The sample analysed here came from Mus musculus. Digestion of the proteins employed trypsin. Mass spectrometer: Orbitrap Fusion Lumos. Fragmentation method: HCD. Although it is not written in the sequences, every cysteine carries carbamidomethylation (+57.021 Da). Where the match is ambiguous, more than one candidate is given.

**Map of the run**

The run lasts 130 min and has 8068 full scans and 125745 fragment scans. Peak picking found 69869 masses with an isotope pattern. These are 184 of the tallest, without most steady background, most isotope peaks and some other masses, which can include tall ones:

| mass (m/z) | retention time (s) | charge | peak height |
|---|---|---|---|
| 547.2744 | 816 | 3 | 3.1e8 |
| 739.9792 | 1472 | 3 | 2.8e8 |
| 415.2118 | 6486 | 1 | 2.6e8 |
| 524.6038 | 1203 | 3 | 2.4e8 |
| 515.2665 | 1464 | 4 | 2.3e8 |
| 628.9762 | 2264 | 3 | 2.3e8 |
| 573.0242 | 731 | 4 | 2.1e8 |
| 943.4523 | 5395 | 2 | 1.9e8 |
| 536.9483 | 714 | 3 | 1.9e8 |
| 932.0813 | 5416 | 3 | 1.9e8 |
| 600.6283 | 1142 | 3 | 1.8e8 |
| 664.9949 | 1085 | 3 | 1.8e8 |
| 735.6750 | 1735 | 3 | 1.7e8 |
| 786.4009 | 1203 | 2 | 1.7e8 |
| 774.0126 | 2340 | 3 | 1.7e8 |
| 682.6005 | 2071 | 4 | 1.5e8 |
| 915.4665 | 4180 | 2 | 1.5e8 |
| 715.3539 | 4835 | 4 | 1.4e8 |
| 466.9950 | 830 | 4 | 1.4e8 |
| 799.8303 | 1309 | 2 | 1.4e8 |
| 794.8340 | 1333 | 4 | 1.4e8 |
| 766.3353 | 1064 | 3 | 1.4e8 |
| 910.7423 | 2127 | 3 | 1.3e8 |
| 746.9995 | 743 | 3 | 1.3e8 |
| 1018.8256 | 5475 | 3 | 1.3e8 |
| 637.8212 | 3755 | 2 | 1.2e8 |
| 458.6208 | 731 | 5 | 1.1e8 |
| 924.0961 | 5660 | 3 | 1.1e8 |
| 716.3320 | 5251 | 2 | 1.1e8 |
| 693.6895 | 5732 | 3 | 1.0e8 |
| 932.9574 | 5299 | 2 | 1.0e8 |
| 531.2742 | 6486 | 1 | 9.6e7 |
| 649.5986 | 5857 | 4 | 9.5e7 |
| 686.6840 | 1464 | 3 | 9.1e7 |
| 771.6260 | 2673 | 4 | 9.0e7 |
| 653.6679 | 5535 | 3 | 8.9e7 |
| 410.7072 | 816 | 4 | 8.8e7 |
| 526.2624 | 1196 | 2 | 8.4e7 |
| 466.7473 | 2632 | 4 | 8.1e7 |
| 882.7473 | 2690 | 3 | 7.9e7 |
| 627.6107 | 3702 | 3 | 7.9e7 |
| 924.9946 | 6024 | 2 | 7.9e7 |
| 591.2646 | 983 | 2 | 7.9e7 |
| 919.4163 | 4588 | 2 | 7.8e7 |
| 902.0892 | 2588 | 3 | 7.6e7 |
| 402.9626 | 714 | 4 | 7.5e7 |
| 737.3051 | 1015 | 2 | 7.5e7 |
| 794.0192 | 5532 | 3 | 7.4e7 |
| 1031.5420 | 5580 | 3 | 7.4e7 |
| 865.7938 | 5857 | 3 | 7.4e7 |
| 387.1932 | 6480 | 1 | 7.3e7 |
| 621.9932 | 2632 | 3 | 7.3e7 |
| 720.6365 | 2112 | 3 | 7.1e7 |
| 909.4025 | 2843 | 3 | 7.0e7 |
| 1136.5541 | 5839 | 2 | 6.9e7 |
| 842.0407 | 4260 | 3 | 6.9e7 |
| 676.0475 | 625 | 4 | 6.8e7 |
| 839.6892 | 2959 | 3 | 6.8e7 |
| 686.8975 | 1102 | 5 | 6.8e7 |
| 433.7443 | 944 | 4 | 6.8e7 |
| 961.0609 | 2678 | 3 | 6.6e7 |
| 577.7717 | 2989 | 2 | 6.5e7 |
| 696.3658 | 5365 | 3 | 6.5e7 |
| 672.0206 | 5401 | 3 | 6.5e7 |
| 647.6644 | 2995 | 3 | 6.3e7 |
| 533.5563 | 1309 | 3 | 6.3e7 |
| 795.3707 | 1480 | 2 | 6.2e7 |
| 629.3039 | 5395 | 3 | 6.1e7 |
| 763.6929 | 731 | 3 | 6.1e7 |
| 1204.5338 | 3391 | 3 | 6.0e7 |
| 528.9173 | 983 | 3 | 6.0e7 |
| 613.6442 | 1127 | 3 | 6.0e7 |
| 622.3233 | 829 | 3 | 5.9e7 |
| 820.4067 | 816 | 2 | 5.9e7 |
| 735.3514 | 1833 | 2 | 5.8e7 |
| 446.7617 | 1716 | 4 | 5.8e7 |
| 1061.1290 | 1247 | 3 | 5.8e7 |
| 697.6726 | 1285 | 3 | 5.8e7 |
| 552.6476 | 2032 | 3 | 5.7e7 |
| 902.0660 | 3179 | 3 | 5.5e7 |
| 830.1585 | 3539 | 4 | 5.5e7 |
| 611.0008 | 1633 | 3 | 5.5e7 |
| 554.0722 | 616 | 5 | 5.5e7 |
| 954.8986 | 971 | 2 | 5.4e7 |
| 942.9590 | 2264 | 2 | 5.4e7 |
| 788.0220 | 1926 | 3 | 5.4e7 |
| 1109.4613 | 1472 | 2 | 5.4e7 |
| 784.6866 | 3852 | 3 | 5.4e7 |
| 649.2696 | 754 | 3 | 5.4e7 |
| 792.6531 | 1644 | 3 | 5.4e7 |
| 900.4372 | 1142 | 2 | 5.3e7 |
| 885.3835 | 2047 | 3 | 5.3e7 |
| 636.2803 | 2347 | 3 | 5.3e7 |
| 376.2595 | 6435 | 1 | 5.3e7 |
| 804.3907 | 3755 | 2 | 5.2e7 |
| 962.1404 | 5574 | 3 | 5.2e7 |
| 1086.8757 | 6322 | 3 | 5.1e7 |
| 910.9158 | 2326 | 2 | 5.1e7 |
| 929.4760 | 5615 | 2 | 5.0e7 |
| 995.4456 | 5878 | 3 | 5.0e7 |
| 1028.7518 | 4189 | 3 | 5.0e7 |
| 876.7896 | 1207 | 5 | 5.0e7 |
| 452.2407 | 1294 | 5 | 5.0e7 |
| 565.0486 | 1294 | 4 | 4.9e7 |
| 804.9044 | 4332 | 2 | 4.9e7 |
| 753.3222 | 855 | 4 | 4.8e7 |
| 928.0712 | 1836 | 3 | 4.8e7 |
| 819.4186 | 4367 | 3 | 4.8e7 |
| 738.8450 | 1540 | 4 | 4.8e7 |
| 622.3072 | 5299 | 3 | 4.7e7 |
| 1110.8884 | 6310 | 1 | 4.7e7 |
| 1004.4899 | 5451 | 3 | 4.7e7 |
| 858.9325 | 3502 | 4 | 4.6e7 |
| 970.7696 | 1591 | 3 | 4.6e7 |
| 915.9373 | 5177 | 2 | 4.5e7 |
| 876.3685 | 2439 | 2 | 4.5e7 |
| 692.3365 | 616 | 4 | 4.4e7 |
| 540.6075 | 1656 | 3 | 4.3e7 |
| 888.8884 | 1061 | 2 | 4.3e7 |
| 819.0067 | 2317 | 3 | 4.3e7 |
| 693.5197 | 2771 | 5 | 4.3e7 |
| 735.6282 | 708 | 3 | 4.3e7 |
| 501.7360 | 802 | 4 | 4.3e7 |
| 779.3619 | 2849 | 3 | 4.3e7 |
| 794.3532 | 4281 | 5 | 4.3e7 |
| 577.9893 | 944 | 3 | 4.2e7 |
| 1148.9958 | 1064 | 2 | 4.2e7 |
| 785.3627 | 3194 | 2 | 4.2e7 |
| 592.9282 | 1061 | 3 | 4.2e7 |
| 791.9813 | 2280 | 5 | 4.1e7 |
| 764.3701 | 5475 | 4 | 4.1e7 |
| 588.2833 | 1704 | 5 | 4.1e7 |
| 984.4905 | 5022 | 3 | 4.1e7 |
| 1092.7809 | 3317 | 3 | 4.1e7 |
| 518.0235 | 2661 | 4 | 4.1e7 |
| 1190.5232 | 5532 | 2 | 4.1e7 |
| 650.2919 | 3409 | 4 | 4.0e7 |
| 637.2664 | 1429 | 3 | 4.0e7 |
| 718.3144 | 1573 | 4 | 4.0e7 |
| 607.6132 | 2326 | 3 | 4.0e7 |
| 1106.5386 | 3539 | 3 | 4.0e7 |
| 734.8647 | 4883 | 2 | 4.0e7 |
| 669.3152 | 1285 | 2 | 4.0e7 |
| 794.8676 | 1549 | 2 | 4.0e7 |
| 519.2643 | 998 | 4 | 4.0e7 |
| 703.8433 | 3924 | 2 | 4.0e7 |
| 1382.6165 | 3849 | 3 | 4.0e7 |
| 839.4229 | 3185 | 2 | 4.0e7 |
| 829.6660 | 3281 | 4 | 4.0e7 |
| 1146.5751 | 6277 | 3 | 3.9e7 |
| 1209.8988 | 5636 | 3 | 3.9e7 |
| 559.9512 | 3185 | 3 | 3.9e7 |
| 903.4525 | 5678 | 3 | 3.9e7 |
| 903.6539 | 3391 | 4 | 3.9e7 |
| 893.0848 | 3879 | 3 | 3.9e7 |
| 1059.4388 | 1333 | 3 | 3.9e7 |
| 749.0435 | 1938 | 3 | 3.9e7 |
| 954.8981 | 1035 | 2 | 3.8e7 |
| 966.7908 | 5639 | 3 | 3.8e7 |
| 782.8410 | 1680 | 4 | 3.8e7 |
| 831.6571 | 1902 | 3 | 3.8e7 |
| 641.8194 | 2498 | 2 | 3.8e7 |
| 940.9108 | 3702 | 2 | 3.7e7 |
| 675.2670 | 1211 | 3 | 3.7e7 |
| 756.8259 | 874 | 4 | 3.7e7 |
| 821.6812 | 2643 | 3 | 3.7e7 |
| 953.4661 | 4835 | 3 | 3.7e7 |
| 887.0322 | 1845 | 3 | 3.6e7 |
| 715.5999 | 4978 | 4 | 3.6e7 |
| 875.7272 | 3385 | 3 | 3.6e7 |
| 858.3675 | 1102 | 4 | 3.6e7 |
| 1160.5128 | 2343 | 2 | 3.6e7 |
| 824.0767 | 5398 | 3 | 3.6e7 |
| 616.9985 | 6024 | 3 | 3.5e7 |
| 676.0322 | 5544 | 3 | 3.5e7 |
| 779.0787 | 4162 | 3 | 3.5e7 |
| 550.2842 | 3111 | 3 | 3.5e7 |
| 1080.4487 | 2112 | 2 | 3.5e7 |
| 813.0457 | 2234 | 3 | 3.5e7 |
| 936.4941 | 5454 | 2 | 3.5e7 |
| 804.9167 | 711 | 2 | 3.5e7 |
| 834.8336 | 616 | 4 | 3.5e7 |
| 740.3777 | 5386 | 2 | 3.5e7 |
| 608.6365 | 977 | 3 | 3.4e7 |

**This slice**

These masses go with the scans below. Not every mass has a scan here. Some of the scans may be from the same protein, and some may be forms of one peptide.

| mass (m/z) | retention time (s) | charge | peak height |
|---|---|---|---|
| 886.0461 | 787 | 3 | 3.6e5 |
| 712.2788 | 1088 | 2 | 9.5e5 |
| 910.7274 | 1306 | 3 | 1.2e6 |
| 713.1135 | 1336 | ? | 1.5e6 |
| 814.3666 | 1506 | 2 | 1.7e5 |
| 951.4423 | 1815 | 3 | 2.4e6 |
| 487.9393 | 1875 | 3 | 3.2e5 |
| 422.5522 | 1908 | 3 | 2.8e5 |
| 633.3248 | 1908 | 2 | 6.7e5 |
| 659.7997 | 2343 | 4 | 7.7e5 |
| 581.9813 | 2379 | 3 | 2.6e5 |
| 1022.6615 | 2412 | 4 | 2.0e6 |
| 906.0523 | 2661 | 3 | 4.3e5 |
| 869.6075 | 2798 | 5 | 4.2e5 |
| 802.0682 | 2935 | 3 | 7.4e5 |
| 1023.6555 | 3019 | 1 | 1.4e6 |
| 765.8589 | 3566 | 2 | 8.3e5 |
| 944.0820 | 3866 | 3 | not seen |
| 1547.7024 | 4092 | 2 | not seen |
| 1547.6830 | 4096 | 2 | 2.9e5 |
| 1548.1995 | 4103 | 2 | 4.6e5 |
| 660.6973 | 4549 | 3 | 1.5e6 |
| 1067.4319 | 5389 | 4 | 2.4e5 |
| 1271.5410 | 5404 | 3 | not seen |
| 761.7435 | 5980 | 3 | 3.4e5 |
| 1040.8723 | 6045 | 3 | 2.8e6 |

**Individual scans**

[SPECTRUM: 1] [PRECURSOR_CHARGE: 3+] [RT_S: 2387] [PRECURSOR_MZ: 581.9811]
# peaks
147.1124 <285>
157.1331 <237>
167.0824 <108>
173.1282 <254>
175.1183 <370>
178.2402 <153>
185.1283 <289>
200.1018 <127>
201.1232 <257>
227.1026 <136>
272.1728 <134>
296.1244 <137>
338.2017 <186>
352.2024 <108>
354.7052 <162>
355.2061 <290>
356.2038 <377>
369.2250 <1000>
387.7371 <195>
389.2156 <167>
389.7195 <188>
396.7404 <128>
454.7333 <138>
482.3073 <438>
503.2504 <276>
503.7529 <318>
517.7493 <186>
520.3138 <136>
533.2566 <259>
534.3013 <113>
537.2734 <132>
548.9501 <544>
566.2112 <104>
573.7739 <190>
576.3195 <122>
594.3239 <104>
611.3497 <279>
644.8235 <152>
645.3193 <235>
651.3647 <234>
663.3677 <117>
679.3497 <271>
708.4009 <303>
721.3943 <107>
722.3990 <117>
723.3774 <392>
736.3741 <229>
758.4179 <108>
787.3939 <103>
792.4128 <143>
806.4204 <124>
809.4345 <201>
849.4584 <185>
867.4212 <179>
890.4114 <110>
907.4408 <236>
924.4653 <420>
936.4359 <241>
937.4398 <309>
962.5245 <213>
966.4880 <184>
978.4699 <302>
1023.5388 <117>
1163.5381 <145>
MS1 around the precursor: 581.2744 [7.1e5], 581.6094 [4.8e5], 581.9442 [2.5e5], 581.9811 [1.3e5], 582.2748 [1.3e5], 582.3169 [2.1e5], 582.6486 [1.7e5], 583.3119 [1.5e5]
Explained peaks: 147.1124 = y(1) +K; 651.3647 = y(5); 722.3990 = y(6) +A; 809.4345 = y(7) +S; 924.4653 = y(8) +D; 1023.5388 = y(9) +V; 758.4179 = y(13)^2+; 721.3943 = b(6); 792.4128 = y(7)-17; 907.4408 = y(8)-17; 503.7529 = y(9)-17^2+; 352.2024 = b(6)-18^2+; 503.2504 = b(9)-17^2+; 201.1232 = a(2)
Proposed peptides: {"EVHKQVVDSAYEVIK": "90%"}
Source protein: L-lactate dehydrogenase A chain (Ldha, P06151)

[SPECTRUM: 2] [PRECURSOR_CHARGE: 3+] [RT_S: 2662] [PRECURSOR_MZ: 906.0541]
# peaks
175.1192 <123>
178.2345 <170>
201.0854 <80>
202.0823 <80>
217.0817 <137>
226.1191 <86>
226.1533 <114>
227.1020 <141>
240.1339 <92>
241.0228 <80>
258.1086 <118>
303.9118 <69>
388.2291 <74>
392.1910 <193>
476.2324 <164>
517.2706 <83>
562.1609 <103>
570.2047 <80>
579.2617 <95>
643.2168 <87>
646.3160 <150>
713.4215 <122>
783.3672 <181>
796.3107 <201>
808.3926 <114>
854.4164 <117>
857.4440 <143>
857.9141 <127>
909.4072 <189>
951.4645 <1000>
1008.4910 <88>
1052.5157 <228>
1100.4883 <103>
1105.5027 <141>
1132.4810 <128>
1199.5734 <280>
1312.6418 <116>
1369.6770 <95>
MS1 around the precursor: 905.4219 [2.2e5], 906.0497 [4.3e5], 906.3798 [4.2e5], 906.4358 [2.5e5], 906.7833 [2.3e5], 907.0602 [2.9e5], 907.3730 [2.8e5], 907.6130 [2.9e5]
Explained peaks: 175.1192 = y(1) +R; 388.2291 = y(3) +NV; 517.2706 = y(4) +E; 646.3160 = y(5) +E; 783.3672 = y(6) +H; 392.1910 = y(6)^2+; 854.4164 = y(7) +A; 951.4645 = y(8) +P; 476.2324 = y(8)^2+; 1052.5157 = y(9) +T; 1199.5734 = y(10) +F; 1312.6418 = y(11) +I; 808.3926 = y(14)^2+ +SSE; 202.0823 = b(2) +NS; 217.0817 = internal SE
Proposed peptides: {"NSS(ph)PRS(ph)PTNSSEIFTPAHEENVR": "60%", "NSS(ph)PRSPT(ph)NSSEIFTPAHEENVR": "5%", "NSSPRS(ph)PT(ph)NSSEIFTPAHEENVR": "5%", "NSS(ph)PRSPTNSS(ph)EIFTPAHEENVR": "5%"}
Same sequence; the site is what is uncertain.
Source protein: Mapk-regulated corepressor-interacting protein 1 (Mcrip1, Q3UGS4), if the peptide is right

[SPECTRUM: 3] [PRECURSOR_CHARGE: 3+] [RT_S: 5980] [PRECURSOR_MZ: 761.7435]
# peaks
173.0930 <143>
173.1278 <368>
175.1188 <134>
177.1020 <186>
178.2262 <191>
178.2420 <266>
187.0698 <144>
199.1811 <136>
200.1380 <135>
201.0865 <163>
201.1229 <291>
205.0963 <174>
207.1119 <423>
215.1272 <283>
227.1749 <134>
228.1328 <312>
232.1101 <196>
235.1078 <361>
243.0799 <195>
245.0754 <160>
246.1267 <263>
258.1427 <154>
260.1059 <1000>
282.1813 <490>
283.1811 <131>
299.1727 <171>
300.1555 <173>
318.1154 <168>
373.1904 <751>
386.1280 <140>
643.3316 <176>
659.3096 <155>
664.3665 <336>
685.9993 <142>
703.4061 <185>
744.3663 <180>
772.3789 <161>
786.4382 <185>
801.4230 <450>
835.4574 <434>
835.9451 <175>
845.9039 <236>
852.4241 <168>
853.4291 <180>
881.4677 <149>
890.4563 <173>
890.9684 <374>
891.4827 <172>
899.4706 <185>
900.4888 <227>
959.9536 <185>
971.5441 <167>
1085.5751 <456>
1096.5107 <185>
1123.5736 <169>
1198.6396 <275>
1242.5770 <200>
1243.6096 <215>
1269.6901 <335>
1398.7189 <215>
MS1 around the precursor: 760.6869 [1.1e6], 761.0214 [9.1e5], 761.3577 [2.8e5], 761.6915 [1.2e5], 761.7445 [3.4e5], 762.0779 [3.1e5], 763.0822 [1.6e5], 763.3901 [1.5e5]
Explained peaks: 664.3665 = y(6); 801.4230 = y(7) +H; 900.4888 = y(8) +V; 971.5441 = y(9) +A; 1269.6901 = y(12) +ALN; 1398.7189 = y(13) +E; 835.4574 = y(16)^2+ +GTI; 899.4706 = y(17)^2+ +Q; 260.1059 = b(2) +VC; 373.1904 = b(3) +L; 1085.5751 = b(10); 1198.6396 = b(11) +L; 258.1427 = y(2)-18; 890.4563 = y(17)-18^2+; 890.9684 = y(17)-17^2+; 232.1101 = a(2); 299.1727 = internal IQG
Proposed peptides: {"VCLIQGTIEALNAVHGFIAEK": "99%"}
Source protein: RNA-binding protein Nova-1 (Nova1, Q9JKN6)

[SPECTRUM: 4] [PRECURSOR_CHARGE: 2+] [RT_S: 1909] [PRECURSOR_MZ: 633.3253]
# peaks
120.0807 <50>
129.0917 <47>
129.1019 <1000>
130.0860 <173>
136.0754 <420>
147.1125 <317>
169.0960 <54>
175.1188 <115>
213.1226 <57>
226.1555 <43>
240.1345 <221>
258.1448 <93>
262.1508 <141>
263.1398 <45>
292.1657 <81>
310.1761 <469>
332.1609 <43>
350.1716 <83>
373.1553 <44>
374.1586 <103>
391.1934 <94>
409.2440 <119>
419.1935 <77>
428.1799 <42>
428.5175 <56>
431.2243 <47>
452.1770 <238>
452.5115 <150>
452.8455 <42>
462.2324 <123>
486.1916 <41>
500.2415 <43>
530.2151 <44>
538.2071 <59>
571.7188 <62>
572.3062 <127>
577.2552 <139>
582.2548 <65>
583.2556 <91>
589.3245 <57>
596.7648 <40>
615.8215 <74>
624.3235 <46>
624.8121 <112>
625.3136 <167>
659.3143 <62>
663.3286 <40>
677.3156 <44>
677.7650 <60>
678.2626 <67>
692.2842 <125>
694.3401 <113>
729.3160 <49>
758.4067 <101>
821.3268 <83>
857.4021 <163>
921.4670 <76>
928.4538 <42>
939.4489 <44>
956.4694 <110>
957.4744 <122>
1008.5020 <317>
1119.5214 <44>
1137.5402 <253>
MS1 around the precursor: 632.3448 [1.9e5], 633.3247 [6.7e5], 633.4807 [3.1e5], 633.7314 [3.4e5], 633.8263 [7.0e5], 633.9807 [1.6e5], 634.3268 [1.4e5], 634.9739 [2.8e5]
Explained peaks: 147.1125 = y(1) +K; 310.1761 = y(2) +Y; 409.2440 = y(3) +V; 572.3062 = y(4) +Y; 758.4067 = y(6) +SV; 921.4670 = y(7) +Y; 1008.5020 = y(8) +S; 1137.5402 = y(9) +E; 258.1448 = b(2) +KE; 694.3401 = b(6); 857.4021 = b(7) +Y; 956.4694 = b(8) +V; 129.1019 = y(1)-18; 130.0860 = y(1)-17; 292.1657 = y(2)-18; 240.1345 = b(2)-18; 577.2552 = b(5)-18; 677.3156 = b(6)-17; 939.4489 = b(8)-17; 624.3235 = precursor-18^2+; 624.8121 = precursor-17^2+; 263.1398 = internal VY; 332.1609 = internal YSV-18; 350.1716 = internal YSV; 136.0754 = imm Y; 625.3136 = precursor-17^2+ M+1; 957.4744 = b(8) M+1
Proposed peptides: {"KESYSVYVYK": "99%"}
Source protein: Histone H2B type 1-C/E/G (H2bc4, Q6ZWY9) (or a close relative)

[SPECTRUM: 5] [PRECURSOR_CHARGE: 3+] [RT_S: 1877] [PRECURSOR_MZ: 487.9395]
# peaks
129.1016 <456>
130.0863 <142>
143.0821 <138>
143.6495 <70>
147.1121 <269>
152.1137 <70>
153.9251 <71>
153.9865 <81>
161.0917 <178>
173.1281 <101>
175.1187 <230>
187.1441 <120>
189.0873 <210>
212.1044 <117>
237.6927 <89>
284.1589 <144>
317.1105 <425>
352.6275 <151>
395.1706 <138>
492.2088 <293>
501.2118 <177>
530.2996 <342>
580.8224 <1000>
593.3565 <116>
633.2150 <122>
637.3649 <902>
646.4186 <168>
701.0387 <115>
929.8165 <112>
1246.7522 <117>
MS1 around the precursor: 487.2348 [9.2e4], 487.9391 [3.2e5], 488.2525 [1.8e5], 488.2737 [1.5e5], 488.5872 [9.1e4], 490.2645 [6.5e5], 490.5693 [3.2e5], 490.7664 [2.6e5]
Explained peaks: 175.1187 = y(1) +R; 530.2996 = y(9)^2+; 580.8224 = y(10)^2+ +T; 637.3649 = y(11)^2+ +I; 189.0873 = b(2) +ST; 284.1589 = b(3)-18; 161.0917 = a(2)
Proposed peptides: {"STITSREIQTAVR": "90%"}
Source protein: Histone H2B type 1-C/E/G (H2bc4, Q6ZWY9) (or a close relative)

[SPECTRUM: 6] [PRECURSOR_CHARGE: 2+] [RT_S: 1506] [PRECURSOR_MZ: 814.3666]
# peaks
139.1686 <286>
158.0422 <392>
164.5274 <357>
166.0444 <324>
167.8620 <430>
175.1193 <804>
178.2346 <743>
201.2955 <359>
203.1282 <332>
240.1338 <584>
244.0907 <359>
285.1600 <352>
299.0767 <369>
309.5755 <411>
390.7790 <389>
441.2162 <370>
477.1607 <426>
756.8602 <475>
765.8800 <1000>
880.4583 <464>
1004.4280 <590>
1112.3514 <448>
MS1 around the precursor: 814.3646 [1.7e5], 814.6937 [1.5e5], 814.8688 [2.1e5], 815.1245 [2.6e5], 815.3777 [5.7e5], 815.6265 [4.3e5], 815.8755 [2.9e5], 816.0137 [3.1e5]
Explained peaks: -
Proposed peptides: no reliable match

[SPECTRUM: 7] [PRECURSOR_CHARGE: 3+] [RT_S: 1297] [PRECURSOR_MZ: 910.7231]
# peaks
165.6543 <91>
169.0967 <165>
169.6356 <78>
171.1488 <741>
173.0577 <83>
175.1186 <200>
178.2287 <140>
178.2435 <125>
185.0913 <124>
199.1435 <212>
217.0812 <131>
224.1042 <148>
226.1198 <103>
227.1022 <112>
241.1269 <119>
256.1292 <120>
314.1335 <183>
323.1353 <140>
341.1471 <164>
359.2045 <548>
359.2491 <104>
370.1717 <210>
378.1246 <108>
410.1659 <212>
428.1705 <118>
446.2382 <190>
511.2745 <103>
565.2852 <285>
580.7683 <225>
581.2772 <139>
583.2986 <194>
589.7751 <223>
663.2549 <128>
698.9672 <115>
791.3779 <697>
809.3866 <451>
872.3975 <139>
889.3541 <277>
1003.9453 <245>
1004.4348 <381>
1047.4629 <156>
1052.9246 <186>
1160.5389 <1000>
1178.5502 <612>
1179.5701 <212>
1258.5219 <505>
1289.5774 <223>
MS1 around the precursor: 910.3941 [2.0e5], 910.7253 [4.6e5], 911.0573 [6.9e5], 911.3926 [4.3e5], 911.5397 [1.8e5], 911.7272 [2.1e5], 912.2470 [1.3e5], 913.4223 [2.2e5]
Explained peaks: 175.1186 = y(1) +R; 359.2045 = y(3) +PS; 663.2549 = y(5) +HS(ph); 889.3541 = y(7) +PE; 1258.5219 = y(11); 1052.9246 = y(19)^2+; 199.1435 = b(2) +VV; 565.2852 = y(5)-98; 791.3779 = y(7)-98; 1160.5389 = y(11)-98; 1289.5774 = y(12)-98; 1003.9453 = y(19)-98^2+; 171.1488 = a(2); 169.0967 = internal PA; 185.0913 = internal SP; 217.0812 = internal SE; 226.1198 = internal QP; 227.1022 = internal EP; 256.1292 = internal PAS; 314.1335 = internal PSE; 370.1717 = internal PGSQ
Proposed peptides: {"VVNGPASPSESTSEEPGSQPEHS(ph)PSR picked at isotope +1": "80%", "VVNGPASPSESTSEEPGS(ph)QPEHSPSR picked at isotope +1": "5%"}
Same sequence; the site is what is uncertain.
Source protein: Kinase non-catalytic C-lobe domain-containing protein 1 (Kndc1, Q0KK55)

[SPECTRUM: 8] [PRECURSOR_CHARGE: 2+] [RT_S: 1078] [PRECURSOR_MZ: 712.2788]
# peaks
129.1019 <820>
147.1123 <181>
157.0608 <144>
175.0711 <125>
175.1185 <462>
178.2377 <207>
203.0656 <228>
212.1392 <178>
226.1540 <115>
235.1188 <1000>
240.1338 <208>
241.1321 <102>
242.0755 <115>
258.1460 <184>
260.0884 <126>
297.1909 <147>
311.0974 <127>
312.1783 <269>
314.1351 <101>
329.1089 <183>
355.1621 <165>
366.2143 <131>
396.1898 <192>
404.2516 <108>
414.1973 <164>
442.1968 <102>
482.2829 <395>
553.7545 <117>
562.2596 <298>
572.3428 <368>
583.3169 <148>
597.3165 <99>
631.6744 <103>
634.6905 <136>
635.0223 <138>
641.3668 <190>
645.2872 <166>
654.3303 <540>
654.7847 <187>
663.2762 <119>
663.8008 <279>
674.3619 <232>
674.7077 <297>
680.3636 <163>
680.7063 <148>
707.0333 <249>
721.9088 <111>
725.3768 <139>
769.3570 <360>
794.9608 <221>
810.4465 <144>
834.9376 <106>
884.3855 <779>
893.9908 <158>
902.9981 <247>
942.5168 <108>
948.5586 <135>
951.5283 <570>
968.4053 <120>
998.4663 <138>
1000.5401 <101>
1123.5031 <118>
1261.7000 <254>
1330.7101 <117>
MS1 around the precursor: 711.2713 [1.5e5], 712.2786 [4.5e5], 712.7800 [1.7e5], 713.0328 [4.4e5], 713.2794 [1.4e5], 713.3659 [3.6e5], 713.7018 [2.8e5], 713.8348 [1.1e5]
Explained peaks: 175.1185 = y(1) +R; 312.1783 = y(2) +H; 482.2829 = y(4) +GI; 597.3165 = y(5) +D; 654.3303 = y(6) +G; 769.3570 = y(7) +D; 884.3855 = y(8) +D; 203.0656 = b(2) +SD; 260.0884 = b(3) +G; 1123.5031 = y(11)-98; 562.2596 = y(11)-98^2+; 242.0755 = b(3)-18; 329.1089 = b(4)-98; 442.1968 = b(5)-98; 175.0711 = a(2)
Proposed peptides: {"SDGS(ph)LDDGDGIHR": "99%"}
Source protein: Serine incorporator 1 (Serinc1, Q9QZI8)

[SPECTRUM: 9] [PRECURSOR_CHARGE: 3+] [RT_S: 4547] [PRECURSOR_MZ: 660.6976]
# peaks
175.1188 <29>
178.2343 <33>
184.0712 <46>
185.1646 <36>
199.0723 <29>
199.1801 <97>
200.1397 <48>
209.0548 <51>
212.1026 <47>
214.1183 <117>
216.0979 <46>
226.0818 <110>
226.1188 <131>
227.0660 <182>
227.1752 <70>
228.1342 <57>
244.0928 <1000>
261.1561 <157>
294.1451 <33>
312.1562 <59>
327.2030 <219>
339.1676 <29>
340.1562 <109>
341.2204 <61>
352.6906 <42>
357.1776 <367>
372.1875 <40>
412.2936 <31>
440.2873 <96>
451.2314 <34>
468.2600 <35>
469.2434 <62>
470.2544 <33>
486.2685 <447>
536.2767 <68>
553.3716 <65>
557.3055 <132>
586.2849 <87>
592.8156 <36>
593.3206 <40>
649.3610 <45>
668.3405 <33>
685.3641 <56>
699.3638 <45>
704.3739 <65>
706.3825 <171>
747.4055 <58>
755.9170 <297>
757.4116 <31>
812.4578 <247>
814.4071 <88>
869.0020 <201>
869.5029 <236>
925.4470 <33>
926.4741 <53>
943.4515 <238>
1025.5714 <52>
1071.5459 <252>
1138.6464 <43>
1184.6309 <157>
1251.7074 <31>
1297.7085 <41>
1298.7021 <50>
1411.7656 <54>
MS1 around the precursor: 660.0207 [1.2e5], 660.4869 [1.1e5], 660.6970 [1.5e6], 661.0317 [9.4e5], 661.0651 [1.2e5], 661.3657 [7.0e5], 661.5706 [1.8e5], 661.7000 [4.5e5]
Explained peaks: 261.1561 = y(2) +NK; 486.2685 = y(4) +PQ; 557.3055 = y(5) +A; 685.3641 = y(6) +Q; 814.4071 = y(7) +E; 943.4515 = y(8) +E; 1071.5459 = y(9) +K; 536.2767 = y(9)^2+; 1184.6309 = y(10) +L; 592.8156 = y(10)^2+; 1297.7085 = y(11) +L; 649.3610 = y(11)^2+; 1411.7656 = y(12) +N; 706.3825 = y(12)^2+; 755.9170 = y(13)^2+ +V; 812.4578 = y(14)^2+ +I; 869.0020 = y(15)^2+ +L; 244.0928 = b(2) +DQ; 357.1776 = b(3) +L; 372.1875 = y(3)-17; 468.2600 = y(4)-18; 469.2434 = y(4)-17; 668.3405 = y(6)-17; 925.4470 = y(8)-18; 747.4055 = y(13)-17^2+; 226.0818 = b(2)-18; 227.0660 = b(2)-17; 339.1676 = b(3)-18; 216.0979 = a(2); 199.1801 = internal LI-28; 200.1397 = internal NL-28; 214.1183 = internal VN; 226.1188 = internal PQ; 227.1752 = internal LI; 228.1342 = internal NL; 327.2030 = internal IVN; 341.2204 = internal NLL; 440.2873 = internal LIVN; 593.3206 = y(10)^2+ M+1; 869.5029 = y(15)^2+ M+1; 1298.7021 = y(11) M+1
Proposed peptides: {"DQLIVNLLKEEQAPQNK": "99%"}
Source protein: L-lactate dehydrogenase A chain (Ldha, P06151)

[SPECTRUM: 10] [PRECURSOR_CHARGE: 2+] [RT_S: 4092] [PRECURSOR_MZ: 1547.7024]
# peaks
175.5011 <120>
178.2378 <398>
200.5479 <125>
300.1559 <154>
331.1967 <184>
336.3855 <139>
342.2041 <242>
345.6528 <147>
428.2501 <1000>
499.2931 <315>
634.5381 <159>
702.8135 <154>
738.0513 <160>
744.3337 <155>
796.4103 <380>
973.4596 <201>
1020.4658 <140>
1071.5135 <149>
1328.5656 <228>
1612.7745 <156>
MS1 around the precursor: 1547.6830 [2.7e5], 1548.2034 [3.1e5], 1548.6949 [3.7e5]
Explained peaks: 331.1967 = y(3) +PSK; 428.2501 = y(4) +P; 499.2931 = y(5) +A; 796.4103 = y(8) +PAE; 342.2041 = b(3) +LID; 1071.5135 = b(10)
Proposed peptides: {"LIDLEDSADVGEQPGEVGYSGS(ph)PAEAPPSK": "45%", "LIDLEDSADVGEQPGEVGYS(ph)GSPAEAPPSK": "15%"}
Same sequence; the site is what is uncertain.
Source protein: RalBP1-associated Eps domain-containing protein 1 (Reps1, O54916), if the peptide is right

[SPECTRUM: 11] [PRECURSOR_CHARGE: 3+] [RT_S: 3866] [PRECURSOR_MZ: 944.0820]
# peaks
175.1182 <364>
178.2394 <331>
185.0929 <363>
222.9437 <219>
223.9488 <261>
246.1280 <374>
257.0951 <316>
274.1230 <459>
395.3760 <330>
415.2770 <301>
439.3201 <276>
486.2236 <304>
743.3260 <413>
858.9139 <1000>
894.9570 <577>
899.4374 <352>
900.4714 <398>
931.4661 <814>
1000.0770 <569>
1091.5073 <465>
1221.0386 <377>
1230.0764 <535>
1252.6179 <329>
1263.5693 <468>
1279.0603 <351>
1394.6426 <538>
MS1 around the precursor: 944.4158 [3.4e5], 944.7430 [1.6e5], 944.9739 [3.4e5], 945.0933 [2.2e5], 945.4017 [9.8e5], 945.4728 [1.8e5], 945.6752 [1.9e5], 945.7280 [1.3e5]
Explained peaks: 175.1182 = y(1) +R; 931.4661 = y(8); 1091.5073 = y(9) +C; 1263.5693 = y(11) +TA; 1394.6426 = y(12) +M; 858.9139 = y(15)^2+ +PPK; 1279.0603 = y(23)^2+; 274.1230 = b(2) +LC; 1230.0764 = y(23)-98^2+; 246.1280 = a(2); 185.0929 = internal PS
Proposed peptides: {"LCPSSVDTSS(ph)PPKMTACPSLQEAMR": "50%", "LCPSS(ph)VDTSSPPKMTACPSLQEAMR": "15%", "LCPSSVDTS(ph)SPPKMTACPSLQEAMR": "10%", "LCPSSVDT(ph)SSPPKMTACPSLQEAMR": "10%"}
Same sequence; the site is what is uncertain.
Source protein: Kinase non-catalytic C-lobe domain-containing protein 1 (Kndc1, Q0KK55)

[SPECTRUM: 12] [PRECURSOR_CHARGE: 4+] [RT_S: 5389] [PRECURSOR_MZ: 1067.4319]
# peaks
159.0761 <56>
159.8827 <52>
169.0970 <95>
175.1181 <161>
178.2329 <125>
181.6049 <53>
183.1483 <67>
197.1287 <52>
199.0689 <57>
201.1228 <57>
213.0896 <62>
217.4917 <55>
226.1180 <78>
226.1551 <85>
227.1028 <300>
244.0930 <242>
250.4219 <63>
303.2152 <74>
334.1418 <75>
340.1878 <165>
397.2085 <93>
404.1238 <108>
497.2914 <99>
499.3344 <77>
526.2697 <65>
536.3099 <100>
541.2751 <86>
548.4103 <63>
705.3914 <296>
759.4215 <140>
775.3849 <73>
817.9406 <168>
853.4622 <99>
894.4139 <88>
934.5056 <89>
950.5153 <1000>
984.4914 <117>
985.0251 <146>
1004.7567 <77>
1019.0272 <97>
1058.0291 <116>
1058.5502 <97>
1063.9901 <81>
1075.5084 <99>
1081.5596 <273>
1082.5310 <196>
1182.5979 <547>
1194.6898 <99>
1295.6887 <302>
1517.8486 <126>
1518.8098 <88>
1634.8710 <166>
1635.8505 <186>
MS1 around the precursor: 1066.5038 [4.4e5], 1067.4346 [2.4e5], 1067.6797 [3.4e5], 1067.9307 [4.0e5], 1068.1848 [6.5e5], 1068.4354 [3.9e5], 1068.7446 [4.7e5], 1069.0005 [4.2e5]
Explained peaks: 175.1181 = y(1) +R; 303.2152 = y(2) +K; 497.2914 = y(4) +GH; 853.4622 = y(7) +ENL; 950.5153 = y(8) +P; 1081.5596 = y(9) +M; 541.2751 = y(9)^2+; 1182.5979 = y(10) +T; 1295.6887 = y(11) +I; 1634.8710 = y(14) +PEI; 817.9406 = y(14)^2+; 984.4914 = y(17)^2+ +FDA; 1058.0291 = y(18)^2+ +F; 244.0930 = b(2) +DQ; 404.1238 = b(3) +C; 169.0970 = internal AP; 227.1028 = internal PE; 334.1418 = internal FDA; 340.1878 = internal PEI
Proposed peptides: {"DQCCS(ph)GKGDMSDEDDENEFFDAPEIITMPENLGHKR": "50%", "DQCCSGKGDMS(ph)DEDDENEFFDAPEIITMPENLGHKR": "40%"}
Same sequence; the site is what is uncertain.
Source protein: Oxysterol-binding protein 1 (Osbp, Q3B7Z2)

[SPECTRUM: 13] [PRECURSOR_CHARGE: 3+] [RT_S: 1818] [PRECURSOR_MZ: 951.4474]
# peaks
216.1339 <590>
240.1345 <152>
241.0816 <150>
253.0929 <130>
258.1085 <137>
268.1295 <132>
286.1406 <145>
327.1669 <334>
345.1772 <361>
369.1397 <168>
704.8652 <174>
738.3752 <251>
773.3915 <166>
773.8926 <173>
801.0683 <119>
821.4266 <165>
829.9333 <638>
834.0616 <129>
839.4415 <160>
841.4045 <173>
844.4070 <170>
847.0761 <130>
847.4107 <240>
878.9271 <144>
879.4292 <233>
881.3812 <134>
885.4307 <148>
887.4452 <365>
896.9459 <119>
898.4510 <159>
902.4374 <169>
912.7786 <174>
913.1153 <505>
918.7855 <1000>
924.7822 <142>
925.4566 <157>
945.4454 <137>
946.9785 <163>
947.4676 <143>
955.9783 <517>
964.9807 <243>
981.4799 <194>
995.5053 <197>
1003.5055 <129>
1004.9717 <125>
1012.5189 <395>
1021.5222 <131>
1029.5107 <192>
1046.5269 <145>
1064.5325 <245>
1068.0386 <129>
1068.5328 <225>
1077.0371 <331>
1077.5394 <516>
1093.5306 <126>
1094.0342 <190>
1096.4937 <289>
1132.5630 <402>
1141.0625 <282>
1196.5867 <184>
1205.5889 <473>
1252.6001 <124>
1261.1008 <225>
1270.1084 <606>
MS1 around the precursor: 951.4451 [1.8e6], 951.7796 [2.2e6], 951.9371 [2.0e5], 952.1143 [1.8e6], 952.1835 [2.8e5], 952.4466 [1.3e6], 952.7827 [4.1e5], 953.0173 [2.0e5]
Explained peaks: -
Proposed peptides: no reliable match

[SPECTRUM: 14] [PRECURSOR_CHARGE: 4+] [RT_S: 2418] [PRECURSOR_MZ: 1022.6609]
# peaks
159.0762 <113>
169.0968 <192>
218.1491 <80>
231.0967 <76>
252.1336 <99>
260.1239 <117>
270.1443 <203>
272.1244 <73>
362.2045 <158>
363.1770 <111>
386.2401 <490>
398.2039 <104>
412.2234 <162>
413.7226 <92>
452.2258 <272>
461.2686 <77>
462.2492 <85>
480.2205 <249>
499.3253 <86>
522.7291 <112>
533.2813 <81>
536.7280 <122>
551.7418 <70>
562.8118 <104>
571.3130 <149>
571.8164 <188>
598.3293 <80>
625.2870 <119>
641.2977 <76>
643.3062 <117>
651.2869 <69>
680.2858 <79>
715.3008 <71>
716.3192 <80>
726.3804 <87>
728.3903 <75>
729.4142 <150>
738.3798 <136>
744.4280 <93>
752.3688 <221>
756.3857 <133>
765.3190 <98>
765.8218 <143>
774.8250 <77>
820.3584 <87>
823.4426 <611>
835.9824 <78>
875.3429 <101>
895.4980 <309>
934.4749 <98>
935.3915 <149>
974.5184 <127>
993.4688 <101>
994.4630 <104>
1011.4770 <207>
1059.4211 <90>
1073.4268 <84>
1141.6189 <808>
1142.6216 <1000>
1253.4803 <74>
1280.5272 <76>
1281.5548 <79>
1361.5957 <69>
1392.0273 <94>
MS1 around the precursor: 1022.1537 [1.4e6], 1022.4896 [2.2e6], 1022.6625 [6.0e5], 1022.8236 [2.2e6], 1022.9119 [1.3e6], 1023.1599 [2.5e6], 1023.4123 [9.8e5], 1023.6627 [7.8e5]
Explained peaks: 362.2045 = y(4); 461.2686 = y(5) +V; 598.3293 = y(6) +H; 726.3804 = y(8) +GA; 823.4426 = y(9) +P; 412.2234 = y(9)^2+; 272.1244 = b(3) +AAE; 480.2205 = b(5) +AH; 820.3584 = b(8) +PQD; 935.3915 = b(9) +D; 536.7280 = b(10)^2+ +H; 715.3008 = b(13)^2+ +VEE; 1059.4211 = b(18)^2+; 934.4749 = y(10)-17; 452.2258 = a(5); 363.1770 = internal HPQ; 462.2492 = internal PGAHV; 533.2813 = internal PGAHVA
Proposed peptides: {"AAEAHPQDDHVEEECFHDCSAS(ph)FEEEQPGAHVAGSK": "50%", "AAEAHPQDDHVEEECFHDCS(ph)ASFEEEQPGAHVAGSK": "40%"}
Same sequence; the site is what is uncertain.
Source protein: Tetratricopeptide repeat protein 1 (Ttc1, Q91Z38)

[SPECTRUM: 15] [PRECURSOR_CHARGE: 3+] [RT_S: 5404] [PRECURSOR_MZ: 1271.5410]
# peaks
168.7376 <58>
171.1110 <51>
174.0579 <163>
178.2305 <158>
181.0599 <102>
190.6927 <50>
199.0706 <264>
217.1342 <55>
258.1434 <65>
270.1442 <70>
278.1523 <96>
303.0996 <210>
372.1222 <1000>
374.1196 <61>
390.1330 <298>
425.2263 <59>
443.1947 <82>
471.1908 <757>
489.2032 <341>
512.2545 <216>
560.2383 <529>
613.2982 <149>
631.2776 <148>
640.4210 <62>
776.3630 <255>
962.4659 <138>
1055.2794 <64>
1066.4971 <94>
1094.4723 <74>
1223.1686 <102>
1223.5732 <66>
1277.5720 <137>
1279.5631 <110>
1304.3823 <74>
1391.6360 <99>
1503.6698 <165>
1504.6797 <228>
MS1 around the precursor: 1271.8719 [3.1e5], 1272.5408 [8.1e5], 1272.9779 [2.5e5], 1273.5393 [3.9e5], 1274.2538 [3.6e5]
Explained peaks: 278.1523 = y(2) +MK; 425.2263 = y(3) +F; 512.2545 = y(4) +S; 613.2982 = y(5) +T; 776.3630 = y(6) +Y; 962.4659 = y(8) +SV; 1277.5720 = y(11) +SNN; 1503.6698 = y(13) +PE; 174.0579 = b(1) +(ac)-M; 303.0996 = b(2) +E; 390.1330 = b(3) +S; 489.2032 = b(4) +V; 560.2383 = b(5) +A; 631.2776 = b(6) +A; 1391.6360 = y(24)-17^2+; 372.1222 = b(3)-18; 471.1908 = b(4)-18; 171.1110 = internal VA; 258.1434 = internal SVA; 1504.6797 = y(13) M+1
Proposed peptides: {"(ac)-MESVAAESS(ph)PALENEHFQETPESNNSVYTSFMK": "40%", "(ac)-MESVAAESSPALENEHFQET(ph)PESNNSVYTSFMK": "40%", "(ac)-MESVAAES(ph)SPALENEHFQETPESNNSVYTSFMK": "10%"}
Same sequence; the site is what is uncertain.
Source protein: 5'-AMP-activated protein kinase subunit gamma-1 (Prkag1, O54950)

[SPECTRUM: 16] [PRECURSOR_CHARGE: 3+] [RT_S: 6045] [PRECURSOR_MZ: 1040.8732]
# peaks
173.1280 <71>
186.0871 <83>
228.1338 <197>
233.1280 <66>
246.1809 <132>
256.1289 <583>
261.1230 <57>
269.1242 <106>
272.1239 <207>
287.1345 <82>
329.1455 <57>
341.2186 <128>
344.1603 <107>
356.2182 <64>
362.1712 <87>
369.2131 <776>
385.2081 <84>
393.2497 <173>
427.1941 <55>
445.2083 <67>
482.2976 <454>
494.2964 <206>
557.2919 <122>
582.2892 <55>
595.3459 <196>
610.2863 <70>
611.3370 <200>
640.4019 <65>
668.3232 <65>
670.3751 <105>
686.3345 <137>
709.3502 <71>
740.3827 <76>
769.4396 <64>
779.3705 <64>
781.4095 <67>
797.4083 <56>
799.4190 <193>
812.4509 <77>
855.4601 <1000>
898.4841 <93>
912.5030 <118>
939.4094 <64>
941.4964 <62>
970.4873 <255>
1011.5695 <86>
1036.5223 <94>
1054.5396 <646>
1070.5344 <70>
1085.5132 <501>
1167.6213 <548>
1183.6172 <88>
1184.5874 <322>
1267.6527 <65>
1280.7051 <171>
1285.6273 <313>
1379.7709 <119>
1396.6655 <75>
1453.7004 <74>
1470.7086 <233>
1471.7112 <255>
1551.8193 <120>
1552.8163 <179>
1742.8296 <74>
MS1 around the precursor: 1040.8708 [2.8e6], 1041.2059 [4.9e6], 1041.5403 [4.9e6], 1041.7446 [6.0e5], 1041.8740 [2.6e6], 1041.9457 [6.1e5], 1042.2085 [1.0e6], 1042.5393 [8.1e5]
Explained peaks: 246.1809 = y(2) +VK; 393.2497 = y(3) +F; 494.2964 = y(4) +T; 595.3459 = y(5) +T; 855.4601 = y(7) +PY; 970.4873 = y(8) +D; 1085.5132 = y(9) +D; 1184.5874 = y(10) +V; 1285.6273 = y(11) +T; 1470.7086 = y(13) +GQ; 256.1289 = b(2) +(fo)-NI; 369.2131 = b(3) +I; 482.2976 = b(4) +L; 611.3370 = b(5) +E; 740.3827 = b(6) +E; 797.4083 = b(7) +G; 1054.5396 = b(9) +KE; 1167.6213 = b(10) +I; 1280.7051 = b(11) +L; 1379.7709 = b(12) +V; 1551.8193 = b(14) +GD; 1396.6655 = y(12)-17; 1036.5223 = b(9)-18; 228.1338 = a(2); 341.2186 = a(3); 186.0871 = internal GQ; 233.1280 = internal PY-28; 261.1230 = internal PY; 269.1242 = internal GQT-18; 272.1239 = internal VGD; 287.1345 = internal GQT; 329.1455 = internal GDVG; 344.1603 = internal PYT-18; 356.2182 = internal ILE; 362.1712 = internal PYT; 385.2081 = internal LVGD; 610.2863 = internal PYTTF; 709.3502 = internal PYTTFV; 1471.7112 = y(13) M+1; 1552.8163 = b(14) M+1
Proposed peptides: {"(fo)-NIILEEGKEILVGDVGQTVDDPYTTFVK": "90%"}
Source protein: Cofilin-1 (Cfl1, P18760)

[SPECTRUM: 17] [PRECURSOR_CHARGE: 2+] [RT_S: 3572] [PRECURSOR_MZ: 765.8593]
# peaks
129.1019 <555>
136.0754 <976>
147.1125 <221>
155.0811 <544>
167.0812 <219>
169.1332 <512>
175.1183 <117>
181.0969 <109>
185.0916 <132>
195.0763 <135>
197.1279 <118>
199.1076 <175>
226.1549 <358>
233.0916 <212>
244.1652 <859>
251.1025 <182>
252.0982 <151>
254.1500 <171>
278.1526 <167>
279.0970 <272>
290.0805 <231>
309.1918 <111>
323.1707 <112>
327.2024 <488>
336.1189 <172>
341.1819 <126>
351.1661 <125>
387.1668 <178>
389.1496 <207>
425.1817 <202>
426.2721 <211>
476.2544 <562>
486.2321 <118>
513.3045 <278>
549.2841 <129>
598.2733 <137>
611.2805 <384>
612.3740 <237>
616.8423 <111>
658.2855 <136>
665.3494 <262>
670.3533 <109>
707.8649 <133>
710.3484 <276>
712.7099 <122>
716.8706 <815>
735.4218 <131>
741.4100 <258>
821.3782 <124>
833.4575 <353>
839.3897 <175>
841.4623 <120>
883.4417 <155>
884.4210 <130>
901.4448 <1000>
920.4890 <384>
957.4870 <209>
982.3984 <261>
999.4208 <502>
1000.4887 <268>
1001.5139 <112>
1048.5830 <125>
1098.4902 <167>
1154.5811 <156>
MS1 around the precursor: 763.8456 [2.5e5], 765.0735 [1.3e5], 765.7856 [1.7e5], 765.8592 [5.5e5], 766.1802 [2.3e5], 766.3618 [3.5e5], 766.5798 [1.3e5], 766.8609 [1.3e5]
Explained peaks: 147.1125 = y(1) +K; 278.1526 = y(2) +M; 476.2544 = y(4) +PT; 833.4575 = y(7) +PFL; 920.4890 = y(8) +S; 1048.5830 = y(9) +K; 616.8423 = y(11)^2+ +PS; 129.1019 = y(1)-18; 389.1496 = b(7)-18^2+; 957.4870 = b(9)-98; 716.8706 = precursor-98^2+
Proposed peptides: {"MS(ph)PSKSPFLPTMK": "98%"}
Source protein: AT-rich interactive domain-containing protein 1B (Arid1b, E9Q4N7)

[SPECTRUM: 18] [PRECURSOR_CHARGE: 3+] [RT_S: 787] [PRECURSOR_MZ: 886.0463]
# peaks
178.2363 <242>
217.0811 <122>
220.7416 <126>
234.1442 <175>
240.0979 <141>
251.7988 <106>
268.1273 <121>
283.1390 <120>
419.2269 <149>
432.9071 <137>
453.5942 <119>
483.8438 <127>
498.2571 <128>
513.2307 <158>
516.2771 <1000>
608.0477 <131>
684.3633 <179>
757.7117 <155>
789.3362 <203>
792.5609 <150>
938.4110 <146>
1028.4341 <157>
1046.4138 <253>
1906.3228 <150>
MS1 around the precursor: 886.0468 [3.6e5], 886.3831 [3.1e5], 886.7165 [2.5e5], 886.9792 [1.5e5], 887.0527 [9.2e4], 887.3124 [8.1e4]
Explained peaks: 234.1442 = y(2) +SK; 419.2269 = y(4) +GQ; 516.2771 = y(5) +P; 684.3633 = y(7) +PA; 938.4110 = y(9) +SS(ph); 217.0811 = b(2) +TD; 789.3362 = b(7); 1046.4138 = b(9) +EQ; 498.2571 = y(5)-18; 513.2307 = b(5)-18; 1028.4341 = b(9)-18; 283.1390 = internal PGQ
Proposed peptides: {"TDGKEEEEQPSTSATQSS(ph)PAPGQSK": "55%", "TDGKEEEEQPSTSATQS(ph)SPAPGQSK": "15%", "TDGKEEEEQPSTS(ph)ATQSSPAPGQSK": "5%", "TDGKEEEEQPS(ph)TSATQSSPAPGQSK": "5%"}
Same sequence; the site is what is uncertain.
Source protein: Histone acetyltransferase p300 (Ep300, B2RWS6), if the peptide is right

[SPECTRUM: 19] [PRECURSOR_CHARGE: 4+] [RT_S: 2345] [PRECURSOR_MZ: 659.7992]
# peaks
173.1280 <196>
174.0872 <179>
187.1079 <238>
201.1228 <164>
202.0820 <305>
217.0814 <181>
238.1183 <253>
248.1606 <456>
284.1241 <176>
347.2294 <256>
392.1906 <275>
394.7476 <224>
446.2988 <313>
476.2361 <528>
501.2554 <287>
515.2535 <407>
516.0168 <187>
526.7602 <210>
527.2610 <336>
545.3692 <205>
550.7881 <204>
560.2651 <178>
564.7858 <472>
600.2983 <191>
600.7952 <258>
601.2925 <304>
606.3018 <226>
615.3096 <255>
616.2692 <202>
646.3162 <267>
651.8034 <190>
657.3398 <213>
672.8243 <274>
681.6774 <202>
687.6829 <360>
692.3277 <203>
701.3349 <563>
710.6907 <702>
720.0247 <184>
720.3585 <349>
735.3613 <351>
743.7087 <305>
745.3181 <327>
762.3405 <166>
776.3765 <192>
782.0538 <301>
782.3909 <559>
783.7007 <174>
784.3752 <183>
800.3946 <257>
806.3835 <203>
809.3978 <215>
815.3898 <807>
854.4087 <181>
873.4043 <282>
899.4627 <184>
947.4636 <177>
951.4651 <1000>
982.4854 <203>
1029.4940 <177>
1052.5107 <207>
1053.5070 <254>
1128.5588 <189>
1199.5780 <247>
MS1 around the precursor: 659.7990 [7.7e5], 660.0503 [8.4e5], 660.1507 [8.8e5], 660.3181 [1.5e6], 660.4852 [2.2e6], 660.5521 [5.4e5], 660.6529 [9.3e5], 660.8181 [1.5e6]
Explained peaks: 646.3162 = y(5); 392.1906 = y(6)^2+ +H; 854.4087 = y(7) +A; 951.4651 = y(8) +P; 476.2361 = y(8)^2+; 1052.5107 = y(9) +T; 526.7602 = y(9)^2+; 1199.5780 = y(10) +F; 600.2983 = y(10)^2+; 202.0820 = b(2) +NS; 809.3978 = b(8)-98; 174.0872 = a(2); 600.7952 = y(10)^2+ M+1; 601.2925 = y(10)^2+ M+2; 1053.5070 = y(9) M+1
Proposed peptides: {"NSSPRS(ph)PTNSSEIFTPAHEENVR": "35%", "NSS(ph)PRSPTNSSEIFTPAHEENVR": "25%", "NSSPRSPTNS(ph)SEIFTPAHEENVR": "10%", "NSSPRSPTNSS(ph)EIFTPAHEENVR": "10%"}
Same sequence; the site is what is uncertain.
Source protein: Mapk-regulated corepressor-interacting protein 1 (Mcrip1, Q3UGS4)

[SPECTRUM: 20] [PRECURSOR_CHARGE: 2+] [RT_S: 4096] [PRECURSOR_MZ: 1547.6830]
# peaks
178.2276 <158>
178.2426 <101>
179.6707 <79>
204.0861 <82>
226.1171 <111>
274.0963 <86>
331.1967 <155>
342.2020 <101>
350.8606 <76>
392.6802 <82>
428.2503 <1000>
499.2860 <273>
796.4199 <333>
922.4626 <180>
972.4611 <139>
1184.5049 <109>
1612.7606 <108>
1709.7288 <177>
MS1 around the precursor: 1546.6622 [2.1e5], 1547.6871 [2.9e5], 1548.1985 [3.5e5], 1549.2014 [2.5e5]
Explained peaks: 331.1967 = y(3) +PSK; 428.2503 = y(4) +P; 499.2860 = y(5) +A; 796.4199 = y(8) +PAE; 1709.7288 = y(17); 342.2020 = b(3) +LID; 972.4611 = b(9); 922.4626 = y(10)-98; 226.1171 = internal QP
Proposed peptides: {"LIDLEDSADVGEQPGEVGYSGS(ph)PAEAPPSK": "85%"}
Source protein: RalBP1-associated Eps domain-containing protein 1 (Reps1, O54916)

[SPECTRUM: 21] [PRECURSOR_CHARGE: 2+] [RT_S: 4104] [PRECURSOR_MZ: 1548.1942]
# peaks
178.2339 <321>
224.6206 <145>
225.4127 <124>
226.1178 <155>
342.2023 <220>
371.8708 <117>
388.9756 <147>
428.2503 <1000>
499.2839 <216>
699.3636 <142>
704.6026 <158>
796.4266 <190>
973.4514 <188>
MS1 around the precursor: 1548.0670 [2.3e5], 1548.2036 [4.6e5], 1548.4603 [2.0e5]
Explained peaks: 428.2503 = y(4); 499.2839 = y(5) +A; 796.4266 = y(8) +PAE; 342.2023 = b(3) +LID; 699.3636 = b(6) +LED; 226.1178 = internal QP
Proposed peptides: {"LIDLEDSADVGEQPGEVGYSGS(ph)PAEAPPSK picked at isotope +1": "40%", "LIDLEDSADVGEQPGEVGYS(ph)GSPAEAPPSK picked at isotope +1": "15%"}
Same sequence; the site is what is uncertain.
Source protein: RalBP1-associated Eps domain-containing protein 1 (Reps1, O54916), if the peptide is right

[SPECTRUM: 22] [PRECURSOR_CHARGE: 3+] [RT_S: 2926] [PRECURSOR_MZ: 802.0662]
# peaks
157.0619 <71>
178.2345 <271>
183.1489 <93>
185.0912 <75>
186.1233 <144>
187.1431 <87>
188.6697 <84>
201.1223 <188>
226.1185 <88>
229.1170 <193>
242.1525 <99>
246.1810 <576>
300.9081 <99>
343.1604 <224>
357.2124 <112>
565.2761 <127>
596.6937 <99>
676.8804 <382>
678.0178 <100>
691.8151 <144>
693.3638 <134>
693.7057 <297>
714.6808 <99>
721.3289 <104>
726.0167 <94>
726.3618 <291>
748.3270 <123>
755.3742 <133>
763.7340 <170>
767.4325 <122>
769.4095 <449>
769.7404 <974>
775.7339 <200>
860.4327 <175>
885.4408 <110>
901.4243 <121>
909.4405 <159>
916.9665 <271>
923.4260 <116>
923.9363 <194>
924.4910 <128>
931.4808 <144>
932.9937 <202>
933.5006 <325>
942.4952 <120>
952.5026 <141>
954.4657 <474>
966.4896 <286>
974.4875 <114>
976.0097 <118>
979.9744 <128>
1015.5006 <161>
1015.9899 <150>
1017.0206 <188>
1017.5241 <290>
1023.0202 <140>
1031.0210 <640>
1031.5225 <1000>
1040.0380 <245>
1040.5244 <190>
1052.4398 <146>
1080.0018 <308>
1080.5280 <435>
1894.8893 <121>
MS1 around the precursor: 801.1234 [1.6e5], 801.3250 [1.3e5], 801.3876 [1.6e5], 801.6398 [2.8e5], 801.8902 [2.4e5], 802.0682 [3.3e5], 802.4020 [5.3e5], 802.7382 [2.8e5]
Explained peaks: 246.1810 = y(2) +VK; 676.8804 = y(12)^2+; 1031.5225 = y(18)^2+; 229.1170 = b(2) +LD; 343.1604 = b(3) +N; 885.4408 = b(8); 1052.4398 = b(9) +S(ph); 923.4260 = b(16)^2+; 979.9744 = b(17)^2+ +L; 1080.0018 = b(19)^2+ +AE; 357.2124 = y(3)-18; 932.9937 = y(17)-98^2+; 954.4657 = b(9)-98; 966.4896 = b(18)-98^2+; 1031.0210 = b(19)-98^2+; 201.1223 = a(2); 769.4095 = precursor-98^3+; 185.0912 = internal SP; 226.1185 = internal PQ; 769.7404 = precursor-98^3+ M+1; 933.5006 = y(17)-98^2+ M+1
Proposed peptides: {"LDNVGETRS(ph)PQDRSPILAEVK": "85%"}
Source protein: Voltage-gated delayed rectifier potassium channel KCNH1 (Kcnh1, Q60603)

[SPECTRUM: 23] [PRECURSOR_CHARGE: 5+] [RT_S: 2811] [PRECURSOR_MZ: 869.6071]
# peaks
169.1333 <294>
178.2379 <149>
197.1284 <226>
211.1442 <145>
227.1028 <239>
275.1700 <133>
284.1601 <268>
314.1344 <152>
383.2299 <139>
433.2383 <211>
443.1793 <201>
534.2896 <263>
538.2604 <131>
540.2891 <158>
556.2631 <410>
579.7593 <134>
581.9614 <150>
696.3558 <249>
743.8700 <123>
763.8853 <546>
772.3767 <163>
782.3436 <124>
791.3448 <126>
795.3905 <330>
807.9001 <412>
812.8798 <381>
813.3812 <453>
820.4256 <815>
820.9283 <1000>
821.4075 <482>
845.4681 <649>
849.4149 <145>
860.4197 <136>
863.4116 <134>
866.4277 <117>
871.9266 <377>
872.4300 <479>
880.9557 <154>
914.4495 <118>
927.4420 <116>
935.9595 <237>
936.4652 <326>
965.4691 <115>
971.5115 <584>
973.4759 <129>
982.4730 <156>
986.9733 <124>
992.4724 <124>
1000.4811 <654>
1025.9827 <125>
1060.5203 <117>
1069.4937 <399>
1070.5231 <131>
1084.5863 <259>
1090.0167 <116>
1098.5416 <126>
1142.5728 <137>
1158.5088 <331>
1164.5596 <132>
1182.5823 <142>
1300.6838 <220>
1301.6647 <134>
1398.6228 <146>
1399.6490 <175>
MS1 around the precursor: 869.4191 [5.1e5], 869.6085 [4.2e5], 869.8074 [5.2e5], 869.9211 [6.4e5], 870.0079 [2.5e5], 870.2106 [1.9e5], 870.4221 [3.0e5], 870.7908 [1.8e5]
Explained peaks: 696.3558 = y(5); 1158.5088 = y(9); 579.7593 = y(9)^2+; 849.4149 = b(9); 807.9001 = b(16)^2+; 871.9266 = b(17)^2+ +Q; 935.9595 = b(18)^2+ +Q; 1000.4811 = b(19)^2+ +E; 1098.5416 = b(21)^2+ +PV; 866.4277 = y(7)-98; 1060.5203 = y(9)-98; 863.4116 = b(17)-17^2+; 927.4420 = b(18)-17^2+; 284.1601 = internal PVS; 383.2299 = internal VSPV; 872.4300 = b(17)^2+ M+1; 936.4652 = b(18)^2+ M+1
Proposed peptides: {"KGPGSHDAVQPRPSAEQQEPVSPVVSPQQS(ph)PPTS(ph)PHTWR picked at isotope +1": "30%", "KGPGSHDAVQPRPSAEQQEPVSPVVS(ph)PQQSPPTS(ph)PHTWR picked at isotope +1": "10%", "KGPGSHDAVQPRPSAEQQEPVS(ph)PVVSPQQSPPTS(ph)PHTWR picked at isotope +1": "5%"}
Same sequence; the site is what is uncertain.
Source protein: RalBP1-associated Eps domain-containing protein 1 (Reps1, O54916), if the peptide is right

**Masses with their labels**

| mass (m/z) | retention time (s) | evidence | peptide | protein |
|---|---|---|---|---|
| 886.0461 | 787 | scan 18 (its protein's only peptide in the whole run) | TDGKEEEEQPSTSATQSS(ph)PAPGQSK (uncertain) | Ep300, if the peptide is right (rests on one peptide) |
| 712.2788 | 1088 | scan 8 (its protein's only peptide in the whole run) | SDGS(ph)LDDGDGIHR | Serinc1 (rests on one peptide) |
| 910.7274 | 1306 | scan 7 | VVNGPASPSESTSEEPGSQPEHS(ph)PSR picked at isotope +1 (site uncertain) | Kndc1 |
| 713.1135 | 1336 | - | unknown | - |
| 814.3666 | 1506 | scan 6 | unknown | - |
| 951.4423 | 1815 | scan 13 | unknown | - |
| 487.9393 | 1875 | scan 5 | STITSREIQTAVR | H2bc4 (or a close relative) |
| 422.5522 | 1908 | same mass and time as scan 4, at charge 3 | KESYSVYVYK | H2bc4 (or a close relative) |
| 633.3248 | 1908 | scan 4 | KESYSVYVYK | H2bc4 (or a close relative) |
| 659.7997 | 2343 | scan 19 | NSSPRS(ph)PTNSSEIFTPAHEENVR (site uncertain) | Mcrip1 |
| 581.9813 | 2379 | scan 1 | EVHKQVVDSAYEVIK | Ldha |
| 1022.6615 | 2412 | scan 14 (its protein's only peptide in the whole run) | AAEAHPQDDHVEEECFHDCSAS(ph)FEEEQPGAHVAGSK (site uncertain) | Ttc1 (rests on one peptide) |
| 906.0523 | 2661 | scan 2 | NSS(ph)PRS(ph)PTNSSEIFTPAHEENVR (uncertain) | Mcrip1, if the peptide is right |
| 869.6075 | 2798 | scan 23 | KGPGSHDAVQPRPSAEQQEPVSPVVSPQQS(ph)PPTS(ph)PHTWR picked at isotope +1 (only a guess) | Reps1, if the peptide is right |
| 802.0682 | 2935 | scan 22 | LDNVGETRS(ph)PQDRSPILAEVK | Kcnh1 |
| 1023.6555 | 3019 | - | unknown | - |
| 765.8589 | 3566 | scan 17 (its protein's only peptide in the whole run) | MS(ph)PSKSPFLPTMK | Arid1b (rests on one peptide) |
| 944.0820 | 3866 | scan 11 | LCPSSVDTSS(ph)PPKMTACPSLQEAMR (site uncertain) | Kndc1 |
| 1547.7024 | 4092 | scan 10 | LIDLEDSADVGEQPGEVGYSGS(ph)PAEAPPSK (only a guess) | Reps1, if the peptide is right |
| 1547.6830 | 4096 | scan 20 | LIDLEDSADVGEQPGEVGYSGS(ph)PAEAPPSK | Reps1 |
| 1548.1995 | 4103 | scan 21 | LIDLEDSADVGEQPGEVGYSGS(ph)PAEAPPSK picked at isotope +1 (only a guess) | Reps1, if the peptide is right |
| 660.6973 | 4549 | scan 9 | DQLIVNLLKEEQAPQNK | Ldha |
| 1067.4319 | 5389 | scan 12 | DQCCS(ph)GKGDMSDEDDENEFFDAPEIITMPENLGHKR (site uncertain) | Osbp |
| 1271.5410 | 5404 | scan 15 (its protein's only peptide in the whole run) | (ac)-MESVAAESS(ph)PALENEHFQETPESNNSVYTSFMK (site uncertain) | Prkag1 (rests on one peptide) |
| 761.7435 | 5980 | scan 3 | VCLIQGTIEALNAVHGFIAEK | Nova1 |
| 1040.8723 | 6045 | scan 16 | (fo)-NIILEEGKEILVGDVGQTVDDPYTTFVK | Cfl1 |

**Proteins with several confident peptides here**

- Scans 1 and 9: 2 peptides of L-lactate dehydrogenase A chain (Ldha, P06151). These scans cover residues 6-22 and 229-243 of its 332 residues.
- Scans 4 and 5: 2 peptides of Histone H2B type 1-C/E/G (H2bc4, Q6ZWY9). These scans cover residues 35-44 and 88-100 of its 126 residues. Each could also come from a close relative.
- Scans 7 and 11: 2 peptides of Kinase non-catalytic C-lobe domain-containing protein 1 (Kndc1, Q0KK55). These scans cover residues 861-885 and 945-970 of its 1742 residues.